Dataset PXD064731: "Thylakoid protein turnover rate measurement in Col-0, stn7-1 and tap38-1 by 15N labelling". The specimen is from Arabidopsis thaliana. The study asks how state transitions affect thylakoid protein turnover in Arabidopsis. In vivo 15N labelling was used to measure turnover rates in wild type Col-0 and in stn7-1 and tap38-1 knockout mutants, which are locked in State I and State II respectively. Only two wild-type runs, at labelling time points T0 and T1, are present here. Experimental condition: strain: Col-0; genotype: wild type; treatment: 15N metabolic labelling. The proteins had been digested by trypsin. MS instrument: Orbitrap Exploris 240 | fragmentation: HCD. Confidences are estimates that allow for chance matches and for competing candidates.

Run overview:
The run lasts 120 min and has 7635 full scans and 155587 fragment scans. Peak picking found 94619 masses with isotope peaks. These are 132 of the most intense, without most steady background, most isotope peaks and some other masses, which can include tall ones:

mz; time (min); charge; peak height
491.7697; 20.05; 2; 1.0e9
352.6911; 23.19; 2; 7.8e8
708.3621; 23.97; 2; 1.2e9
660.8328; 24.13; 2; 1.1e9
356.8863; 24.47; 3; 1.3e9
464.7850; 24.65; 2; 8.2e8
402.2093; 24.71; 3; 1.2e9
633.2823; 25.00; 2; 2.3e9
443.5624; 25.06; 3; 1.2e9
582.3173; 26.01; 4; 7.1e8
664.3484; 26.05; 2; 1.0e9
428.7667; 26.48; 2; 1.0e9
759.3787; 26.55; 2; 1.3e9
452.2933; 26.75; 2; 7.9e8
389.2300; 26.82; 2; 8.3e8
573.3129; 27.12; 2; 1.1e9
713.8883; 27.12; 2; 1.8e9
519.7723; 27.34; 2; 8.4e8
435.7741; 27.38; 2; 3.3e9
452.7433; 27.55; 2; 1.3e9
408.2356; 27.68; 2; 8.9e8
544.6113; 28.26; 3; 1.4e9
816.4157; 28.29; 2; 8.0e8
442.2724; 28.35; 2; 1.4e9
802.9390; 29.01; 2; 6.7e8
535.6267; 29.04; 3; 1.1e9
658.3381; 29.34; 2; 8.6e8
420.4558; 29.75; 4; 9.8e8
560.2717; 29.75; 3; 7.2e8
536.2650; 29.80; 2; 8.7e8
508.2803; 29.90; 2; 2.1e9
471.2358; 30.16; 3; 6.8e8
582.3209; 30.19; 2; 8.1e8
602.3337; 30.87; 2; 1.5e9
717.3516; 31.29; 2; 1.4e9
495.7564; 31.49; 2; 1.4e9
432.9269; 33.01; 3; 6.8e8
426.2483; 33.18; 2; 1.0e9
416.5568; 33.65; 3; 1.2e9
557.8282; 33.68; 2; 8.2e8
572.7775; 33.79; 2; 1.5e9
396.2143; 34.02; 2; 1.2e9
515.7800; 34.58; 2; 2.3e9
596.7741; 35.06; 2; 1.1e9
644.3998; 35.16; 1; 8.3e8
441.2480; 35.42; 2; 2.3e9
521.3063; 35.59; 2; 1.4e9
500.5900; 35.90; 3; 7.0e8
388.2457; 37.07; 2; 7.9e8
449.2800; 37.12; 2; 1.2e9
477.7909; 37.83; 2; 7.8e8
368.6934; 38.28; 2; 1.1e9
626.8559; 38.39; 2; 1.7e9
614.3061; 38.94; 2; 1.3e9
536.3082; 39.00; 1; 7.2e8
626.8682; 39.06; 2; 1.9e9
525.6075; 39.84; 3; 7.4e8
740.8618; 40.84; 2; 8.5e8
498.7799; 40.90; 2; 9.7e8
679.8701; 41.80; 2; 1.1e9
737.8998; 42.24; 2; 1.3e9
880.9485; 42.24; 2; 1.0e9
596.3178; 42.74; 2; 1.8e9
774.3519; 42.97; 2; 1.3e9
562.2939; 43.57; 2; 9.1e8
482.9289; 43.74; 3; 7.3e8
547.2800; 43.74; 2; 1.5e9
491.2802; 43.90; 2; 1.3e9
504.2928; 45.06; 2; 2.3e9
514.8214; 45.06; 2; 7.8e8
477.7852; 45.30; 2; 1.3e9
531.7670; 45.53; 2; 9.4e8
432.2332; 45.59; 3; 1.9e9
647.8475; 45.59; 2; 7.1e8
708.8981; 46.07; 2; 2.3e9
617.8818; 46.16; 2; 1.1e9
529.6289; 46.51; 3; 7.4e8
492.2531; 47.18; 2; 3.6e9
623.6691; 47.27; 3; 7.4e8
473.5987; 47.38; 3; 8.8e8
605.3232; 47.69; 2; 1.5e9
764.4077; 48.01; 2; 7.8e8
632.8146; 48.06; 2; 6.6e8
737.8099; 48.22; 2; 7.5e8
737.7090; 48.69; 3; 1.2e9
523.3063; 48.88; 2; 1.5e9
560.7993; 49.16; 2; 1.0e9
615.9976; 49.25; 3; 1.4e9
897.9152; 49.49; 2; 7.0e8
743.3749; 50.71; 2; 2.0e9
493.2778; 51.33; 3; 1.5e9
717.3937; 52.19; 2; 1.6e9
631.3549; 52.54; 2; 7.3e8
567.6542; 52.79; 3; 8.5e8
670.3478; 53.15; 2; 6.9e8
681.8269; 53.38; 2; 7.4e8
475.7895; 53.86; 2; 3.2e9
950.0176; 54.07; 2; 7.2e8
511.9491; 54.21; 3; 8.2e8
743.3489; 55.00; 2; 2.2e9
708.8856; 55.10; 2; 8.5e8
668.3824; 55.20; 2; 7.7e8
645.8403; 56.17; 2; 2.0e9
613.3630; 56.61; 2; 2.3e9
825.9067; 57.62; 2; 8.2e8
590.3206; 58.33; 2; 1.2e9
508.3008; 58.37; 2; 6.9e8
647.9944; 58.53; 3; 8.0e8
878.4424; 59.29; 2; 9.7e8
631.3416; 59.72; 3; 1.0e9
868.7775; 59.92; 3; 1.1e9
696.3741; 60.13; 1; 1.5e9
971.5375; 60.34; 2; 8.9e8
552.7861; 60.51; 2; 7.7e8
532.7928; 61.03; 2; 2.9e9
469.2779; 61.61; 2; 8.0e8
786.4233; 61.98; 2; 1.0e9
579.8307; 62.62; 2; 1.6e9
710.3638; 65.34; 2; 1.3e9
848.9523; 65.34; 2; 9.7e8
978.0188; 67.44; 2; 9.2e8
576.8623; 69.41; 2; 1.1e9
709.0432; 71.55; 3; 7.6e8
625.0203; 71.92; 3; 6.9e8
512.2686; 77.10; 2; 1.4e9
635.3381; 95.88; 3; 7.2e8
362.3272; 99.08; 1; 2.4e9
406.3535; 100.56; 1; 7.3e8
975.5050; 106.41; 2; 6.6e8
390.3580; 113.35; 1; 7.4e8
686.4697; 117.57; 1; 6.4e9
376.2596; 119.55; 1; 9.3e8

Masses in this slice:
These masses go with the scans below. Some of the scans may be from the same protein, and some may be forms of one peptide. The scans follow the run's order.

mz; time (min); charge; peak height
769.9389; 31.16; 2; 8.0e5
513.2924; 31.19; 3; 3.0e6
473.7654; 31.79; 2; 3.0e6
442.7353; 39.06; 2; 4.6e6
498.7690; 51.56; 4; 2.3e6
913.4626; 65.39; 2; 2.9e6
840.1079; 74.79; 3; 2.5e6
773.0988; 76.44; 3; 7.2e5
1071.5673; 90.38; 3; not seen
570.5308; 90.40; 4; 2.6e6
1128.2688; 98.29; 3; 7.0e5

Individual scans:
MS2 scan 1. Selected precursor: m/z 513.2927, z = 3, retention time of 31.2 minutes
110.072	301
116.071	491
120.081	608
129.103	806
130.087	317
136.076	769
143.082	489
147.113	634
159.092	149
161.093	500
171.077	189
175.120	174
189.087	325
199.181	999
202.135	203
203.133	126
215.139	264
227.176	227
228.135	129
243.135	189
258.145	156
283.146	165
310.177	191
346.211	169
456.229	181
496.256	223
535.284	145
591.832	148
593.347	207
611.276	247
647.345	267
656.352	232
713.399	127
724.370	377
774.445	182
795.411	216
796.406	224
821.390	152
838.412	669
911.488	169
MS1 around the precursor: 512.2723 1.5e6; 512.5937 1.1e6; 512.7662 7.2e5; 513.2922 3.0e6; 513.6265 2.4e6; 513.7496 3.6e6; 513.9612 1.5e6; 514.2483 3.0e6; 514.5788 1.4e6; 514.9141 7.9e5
Top candidate: IIELGTHSELVAQK 99%
Fragment annotation: [(147.113, "y_1 +K"), (346.211, "y_3 +AQ"), (774.445, "y_7"), (911.488, "y_8 +H"), (535.284, "y_10 2+ +GT"), (591.832, "y_11 2+ +L"), (656.352, "y_12 2+ +E"), (227.176, "b_2 +II"), (129.103, "y_1-H2O"), (130.087, "y_1-NH3"), (258.145, "y_2-NH3"), (647.345, "y_12-H2O 2+"), (199.181, "a_2"), (110.072, "immonium H")]

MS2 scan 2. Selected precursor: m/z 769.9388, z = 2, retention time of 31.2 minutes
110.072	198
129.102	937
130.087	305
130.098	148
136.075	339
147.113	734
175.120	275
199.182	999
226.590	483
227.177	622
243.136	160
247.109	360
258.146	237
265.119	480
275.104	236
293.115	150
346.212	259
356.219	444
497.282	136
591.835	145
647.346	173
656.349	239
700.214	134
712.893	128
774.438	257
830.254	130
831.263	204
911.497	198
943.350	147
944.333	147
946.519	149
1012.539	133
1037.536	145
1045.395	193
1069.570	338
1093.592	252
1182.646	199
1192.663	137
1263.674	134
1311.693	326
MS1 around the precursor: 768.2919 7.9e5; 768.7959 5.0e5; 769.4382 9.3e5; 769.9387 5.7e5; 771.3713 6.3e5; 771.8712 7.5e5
Top candidate: IIELGTHSELVAQK isolated at M+1 99%
Fragment annotation: [(147.113, "y_1 +K"), (346.212, "y_3 +AQ"), (774.438, "y_7"), (911.497, "y_8 +H"), (1012.539, "y_9 +T"), (1069.570, "y_10 +G"), (1182.646, "y_11 +L"), (591.835, "y_11 2+"), (1311.693, "y_12 +E"), (656.349, "y_12 2+"), (712.893, "y_13 2+ +I"), (227.177, "b_2 +II"), (356.219, "b_3 +E"), (1093.592, "b_10"), (1192.663, "b_11 +V"), (129.102, "y_1-H2O"), (130.087, "y_1-NH3"), (258.146, "y_2-NH3"), (647.346, "y_12-H2O 2+"), (199.182, "a_2"), (243.136, "int IE"), (110.072, "immonium H")]

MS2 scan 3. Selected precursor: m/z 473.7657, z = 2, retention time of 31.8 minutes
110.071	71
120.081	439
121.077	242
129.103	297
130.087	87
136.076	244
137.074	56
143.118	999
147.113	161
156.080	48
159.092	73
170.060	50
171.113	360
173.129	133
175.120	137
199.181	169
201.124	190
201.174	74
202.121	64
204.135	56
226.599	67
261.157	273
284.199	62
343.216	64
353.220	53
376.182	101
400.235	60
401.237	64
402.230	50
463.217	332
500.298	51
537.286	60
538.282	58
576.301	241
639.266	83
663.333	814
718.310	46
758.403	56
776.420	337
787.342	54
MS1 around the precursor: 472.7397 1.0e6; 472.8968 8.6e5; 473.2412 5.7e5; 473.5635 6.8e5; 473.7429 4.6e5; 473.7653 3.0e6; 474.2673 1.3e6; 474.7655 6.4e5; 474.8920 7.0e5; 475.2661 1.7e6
Top candidate: GLLSISDGGK 99%
Fragment annotation: [(147.113, "y_1 +K"), (204.135, "y_2 +G"), (261.157, "y_3 +G"), (376.182, "y_4 +D"), (463.217, "y_5 +S"), (576.301, "y_6 +I"), (663.333, "y_7 +S"), (776.420, "y_8 +L"), (171.113, "b_2 +GL"), (284.199, "b_3 +L"), (129.103, "y_1-H2O"), (130.087, "y_1-NH3"), (758.403, "y_8-H2O"), (353.220, "b_4-H2O"), (143.118, "a_2"), (173.129, "int LS-CO"), (201.124, "int LS")]

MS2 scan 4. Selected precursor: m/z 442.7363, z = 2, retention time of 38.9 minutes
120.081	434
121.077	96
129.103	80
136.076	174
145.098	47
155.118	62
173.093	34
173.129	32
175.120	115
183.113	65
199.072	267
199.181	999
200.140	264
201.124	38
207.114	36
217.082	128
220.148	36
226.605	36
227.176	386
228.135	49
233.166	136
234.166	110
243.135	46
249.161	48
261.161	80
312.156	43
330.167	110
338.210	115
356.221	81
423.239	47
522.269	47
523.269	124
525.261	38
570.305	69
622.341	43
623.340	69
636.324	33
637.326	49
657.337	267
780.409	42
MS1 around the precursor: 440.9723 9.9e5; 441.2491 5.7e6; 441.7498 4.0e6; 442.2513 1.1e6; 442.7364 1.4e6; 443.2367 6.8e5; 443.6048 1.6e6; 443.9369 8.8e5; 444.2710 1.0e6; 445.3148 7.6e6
Top candidate: NLSFFTR 98%
Fragment annotation: [(175.120, "y_1 +R"), (423.239, "y_3 +FT"), (570.305, "y_4 +F"), (657.337, "y_5 +S"), (228.135, "b_2 +NL"), (200.140, "a_2"), (120.081, "immonium F")]

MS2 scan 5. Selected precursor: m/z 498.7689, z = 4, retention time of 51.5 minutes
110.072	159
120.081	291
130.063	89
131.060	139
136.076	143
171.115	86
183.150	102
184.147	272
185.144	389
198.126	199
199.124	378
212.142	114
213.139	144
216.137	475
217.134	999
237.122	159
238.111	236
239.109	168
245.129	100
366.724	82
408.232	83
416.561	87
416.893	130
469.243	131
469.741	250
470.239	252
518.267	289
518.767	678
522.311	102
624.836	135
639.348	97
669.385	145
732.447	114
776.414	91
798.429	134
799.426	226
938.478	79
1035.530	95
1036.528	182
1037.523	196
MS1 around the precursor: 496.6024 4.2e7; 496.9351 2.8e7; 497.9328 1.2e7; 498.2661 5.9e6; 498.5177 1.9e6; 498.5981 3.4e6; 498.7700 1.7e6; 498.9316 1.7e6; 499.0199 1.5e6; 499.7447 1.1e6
Top candidate: IGNHLYFGSLLHSYITR isolated at M+1 30%; else IGN[Deamidated]HLYFGSLLHSYITR 5%; else another sequence or form 65%
The extra dalton could be deamidation or an isotope peak.
Fragment annotation under the best match: [(639.348, "y_5"), (776.414, "y_6 +H"), (171.115, "b_2 +IG"), (518.267, "b_5-NH3"), (110.072, "immonium H"), (120.081, "immonium F"), (136.076, "immonium Y")]

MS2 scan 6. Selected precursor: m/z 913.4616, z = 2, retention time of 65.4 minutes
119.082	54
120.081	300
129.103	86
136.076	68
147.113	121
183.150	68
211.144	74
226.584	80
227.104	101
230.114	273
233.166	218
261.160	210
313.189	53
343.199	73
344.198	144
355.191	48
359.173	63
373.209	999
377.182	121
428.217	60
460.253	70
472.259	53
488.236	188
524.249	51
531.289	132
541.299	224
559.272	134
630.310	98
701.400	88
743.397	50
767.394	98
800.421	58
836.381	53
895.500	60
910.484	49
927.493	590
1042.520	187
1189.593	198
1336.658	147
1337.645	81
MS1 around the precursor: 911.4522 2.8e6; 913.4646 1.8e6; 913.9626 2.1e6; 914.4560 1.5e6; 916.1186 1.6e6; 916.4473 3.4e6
Top candidate: IFTQFFDPEGIANAQK 99%
Fragment annotation: [(147.113, "y_1 +K"), (460.253, "y_4 +NAQ"), (531.289, "y_5 +A"), (701.400, "y_7 +GI"), (927.493, "y_9 +PE"), (1042.520, "y_10 +D"), (1189.593, "y_11 +F"), (1336.658, "y_12 +F"), (261.160, "b_2 +IF"), (129.103, "y_1-H2O"), (344.198, "b_3-H2O"), (472.259, "b_4-H2O"), (233.166, "a_2"), (227.104, "int PE"), (230.114, "int TQ"), (359.173, "int FTQ-H2O"), (377.182, "int FTQ"), (524.249, "int FTQF"), (120.081, "immonium F")]

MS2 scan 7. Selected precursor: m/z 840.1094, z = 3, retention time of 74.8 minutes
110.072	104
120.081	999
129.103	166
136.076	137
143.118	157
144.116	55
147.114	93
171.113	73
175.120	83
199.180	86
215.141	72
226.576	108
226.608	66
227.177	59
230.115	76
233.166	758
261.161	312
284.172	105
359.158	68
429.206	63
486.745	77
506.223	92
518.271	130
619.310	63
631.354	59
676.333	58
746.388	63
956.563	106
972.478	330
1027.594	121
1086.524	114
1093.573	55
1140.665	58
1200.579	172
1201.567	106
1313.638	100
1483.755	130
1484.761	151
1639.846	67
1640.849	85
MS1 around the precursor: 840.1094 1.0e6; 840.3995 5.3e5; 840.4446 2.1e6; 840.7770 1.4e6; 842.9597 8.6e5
Top candidate: FLTGAEFIGVGLLNNPEDIAYHK 99%
Fragment annotation: [(147.114, "y_1 +K"), (284.172, "y_2 +H"), (518.271, "y_4 +AY"), (631.354, "y_5 +I"), (746.388, "y_6 +D"), (972.478, "y_8 +PE"), (486.745, "y_8 2+"), (1086.524, "y_9 +N"), (1200.579, "y_10 +N"), (1313.638, "y_11 +L"), (1483.755, "y_13 +GL"), (1639.846, "y_15 +GV"), (261.161, "b_2 +FL"), (619.310, "b_6"), (129.103, "y_1-H2O"), (429.206, "y_7-H2O 2+"), (233.166, "a_2"), (143.118, "int IG-CO"), (171.113, "int IG"), (199.180, "int LL-CO"), (215.141, "int LT"), (227.177, "int LL"), (230.115, "int TGA"), (359.158, "int TGAE"), (110.072, "immonium H"), (120.081, "immonium F"), (136.076, "immonium Y"), (1484.761, "y_13 isotope"), (1640.849, "y_15 isotope")]

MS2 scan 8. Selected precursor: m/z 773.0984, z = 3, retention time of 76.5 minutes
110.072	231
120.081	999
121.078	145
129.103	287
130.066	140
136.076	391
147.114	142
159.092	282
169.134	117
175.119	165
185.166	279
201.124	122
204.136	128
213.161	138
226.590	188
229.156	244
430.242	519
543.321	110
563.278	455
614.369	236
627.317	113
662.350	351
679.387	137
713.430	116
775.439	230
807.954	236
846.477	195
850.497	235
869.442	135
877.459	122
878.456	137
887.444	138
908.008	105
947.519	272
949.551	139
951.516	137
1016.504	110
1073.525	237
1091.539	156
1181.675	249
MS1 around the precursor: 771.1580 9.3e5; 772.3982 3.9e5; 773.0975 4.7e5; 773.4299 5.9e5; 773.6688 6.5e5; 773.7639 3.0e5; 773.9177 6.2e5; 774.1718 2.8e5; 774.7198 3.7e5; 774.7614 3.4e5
Top candidate: VLDGLSLTLNSGTVTALVGSSGAGK 90%
Fragment annotation: [(147.114, "y_1 +K"), (204.136, "y_2 +G"), (563.278, "y_7"), (662.350, "y_8 +V"), (775.439, "y_9 +L"), (846.477, "y_10 +A"), (947.519, "y_11 +T"), (213.161, "b_2 +VL"), (129.103, "y_1-H2O"), (185.166, "a_2")]

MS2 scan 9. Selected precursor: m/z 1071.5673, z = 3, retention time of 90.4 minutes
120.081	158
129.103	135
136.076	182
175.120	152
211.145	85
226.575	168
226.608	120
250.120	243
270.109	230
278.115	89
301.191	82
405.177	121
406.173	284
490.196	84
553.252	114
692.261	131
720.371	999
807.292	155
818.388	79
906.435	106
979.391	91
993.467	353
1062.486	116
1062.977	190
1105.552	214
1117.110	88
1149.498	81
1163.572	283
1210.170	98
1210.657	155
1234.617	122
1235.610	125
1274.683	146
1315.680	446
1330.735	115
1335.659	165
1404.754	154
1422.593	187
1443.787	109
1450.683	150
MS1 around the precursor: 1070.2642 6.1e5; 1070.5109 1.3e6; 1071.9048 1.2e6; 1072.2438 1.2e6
Top candidate: NYQFLQSVFTIDTLVKPLPPSMAFNVSR 90%
Fragment annotation: [(175.120, "y_1 +R"), (1105.552, "y_10"), (1315.680, "y_12 +PL"), (1443.787, "y_13 +K"), (1117.110, "y_20 2+"), (1210.170, "y_22 2+ +SV"), (1330.735, "y_24 2+ +LQ"), (278.115, "b_2 +NY"), (406.173, "b_3 +Q"), (250.120, "a_2"), (120.081, "immonium F"), (136.076, "immonium Y")]

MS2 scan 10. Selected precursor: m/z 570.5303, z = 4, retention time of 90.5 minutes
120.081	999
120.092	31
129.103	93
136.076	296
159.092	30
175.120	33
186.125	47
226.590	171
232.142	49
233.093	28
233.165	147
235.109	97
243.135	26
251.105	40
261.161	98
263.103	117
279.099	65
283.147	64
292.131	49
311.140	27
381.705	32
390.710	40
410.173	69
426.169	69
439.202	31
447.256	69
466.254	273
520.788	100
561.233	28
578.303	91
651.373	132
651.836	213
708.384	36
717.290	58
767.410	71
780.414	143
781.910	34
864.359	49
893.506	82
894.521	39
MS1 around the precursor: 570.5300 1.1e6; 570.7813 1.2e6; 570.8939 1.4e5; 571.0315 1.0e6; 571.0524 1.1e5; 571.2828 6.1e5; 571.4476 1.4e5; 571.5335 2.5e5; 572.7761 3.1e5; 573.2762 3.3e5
Top candidate: YDFYQFIFDFLEGKPHGR 99%
Fragment annotation: [(175.120, "y_1 +R"), (232.142, "y_2 +G"), (466.254, "y_4 +PH"), (651.373, "y_6 +GK"), (780.414, "y_7 +E"), (390.710, "y_7 2+"), (893.506, "y_8 +L"), (447.256, "y_8 2+"), (520.788, "y_9 2+ +F"), (578.303, "y_10 2+ +D"), (651.836, "y_11 2+ +F"), (708.384, "y_12 2+ +I"), (781.910, "y_13 2+ +F"), (279.099, "b_2 +YD"), (426.169, "b_3 +F"), (717.290, "b_5 +YQ"), (864.359, "b_6 +F"), (381.705, "y_7-H2O 2+"), (251.105, "a_2"), (186.125, "int GK"), (233.165, "int FI-CO"), (235.109, "int DF-CO"), (243.135, "int LE"), (261.161, "int FI"), (263.103, "int DF"), (283.147, "int FY-CO"), (292.131, "int YQ"), (311.140, "int FY"), (410.173, "int FDF"), (439.202, "int FYQ"), (120.081, "immonium F"), (136.076, "immonium Y")]

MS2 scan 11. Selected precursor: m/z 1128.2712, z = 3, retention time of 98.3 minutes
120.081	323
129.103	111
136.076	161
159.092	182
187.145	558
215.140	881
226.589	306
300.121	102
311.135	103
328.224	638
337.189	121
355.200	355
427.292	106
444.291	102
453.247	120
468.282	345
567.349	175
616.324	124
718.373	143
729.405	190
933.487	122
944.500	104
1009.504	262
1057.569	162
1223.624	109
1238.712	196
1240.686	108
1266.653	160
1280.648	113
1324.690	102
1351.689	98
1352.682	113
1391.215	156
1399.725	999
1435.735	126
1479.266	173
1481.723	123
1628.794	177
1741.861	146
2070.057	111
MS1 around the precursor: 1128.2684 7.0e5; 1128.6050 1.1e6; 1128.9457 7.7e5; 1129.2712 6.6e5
Top candidate: TLLVSAPGLGQYISGAILFEETLYQSTTD[Dehydrated]GKK 20%; else TLLVSAPGLGQYISGAILFEETLYQSTT[Dehydrated]DGKK 5%; else TLLVSAPGLGQYISGAILFEETLYQST[Dehydrated]TDGKK 5%; else another sequence or form 70%
Same sequence; the site is what is uncertain.
Fragment annotation under the best match: [(718.373, "y_7"), (1009.504, "y_9 +YQ"), (1223.624, "y_11 +TL"), (1352.682, "y_12 +E"), (1481.723, "y_13 +E"), (1628.794, "y_14 +F"), (1741.861, "y_15 +L"), (2070.057, "y_19"), (1399.725, "y_26 2+"), (215.140, "b_2 +TL"), (328.224, "b_3 +L"), (427.292, "b_4 +V"), (129.103, "y_1-H2O"), (1391.215, "y_26-NH3 2+"), (567.349, "b_6-H2O"), (187.145, "a_2"), (300.121, "int TTD[Dehydrated]"), (355.200, "int VSAP"), (453.247, "int PGLGQ"), (120.081, "immonium F"), (136.076, "immonium Y")]

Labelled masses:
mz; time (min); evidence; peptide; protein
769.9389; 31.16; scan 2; IIELGTHSELVAQK isolated at M+1; ABCB28
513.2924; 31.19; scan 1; IIELGTHSELVAQK; ABCB28
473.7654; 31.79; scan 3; GLLSISDGGK; SSL4
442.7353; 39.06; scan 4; NLSFFTR; hypothetical protein (A0A7G2DZ50)
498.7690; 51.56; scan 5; IGNHLYFGSLLHSYITR isolated at M+1 (only a guess); SSL4, if the peptide is right
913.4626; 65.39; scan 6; IFTQFFDPEGIANAQK; hypothetical protein (A0A7G2DZ50)
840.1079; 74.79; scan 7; FLTGAEFIGVGLLNNPEDIAYHK; SSL4
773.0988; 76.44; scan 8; VLDGLSLTLNSGTVTALVGSSGAGK; ABCB28
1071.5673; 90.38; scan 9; NYQFLQSVFTIDTLVKPLPPSMAFNVSR; hypothetical protein (A0A7G2DZ50)
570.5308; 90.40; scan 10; YDFYQFIFDFLEGKPHGR; SSL4
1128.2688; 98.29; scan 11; TLLVSAPGLGQYISGAILFEETLYQSTTD[Dehydrated]GKK (only a guess); FBA1, if the peptide is right

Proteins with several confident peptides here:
- Scans 1, 2 and 8: 2 peptides of ABC transporter B family member 28 (ABCB28, Q8LPQ6). These scans cover residues 487-511 and 686-699 of its 714 residues.
- Scans 3, 7 and 10: 3 peptides of Protein STRICTOSIDINE SYNTHASE-LIKE 4 (SSL4, Q9SD07). These scans cover residues 55-77, 134-143 and 180-197 of its 370 residues. Scan 5 may belong here too.
- Scans 4, 6 and 9: 3 peptides of hypothetical protein (AT9943_LOCUS2847, A0A7G2DZ50). These scans cover residues 74-124 of its 481 residues.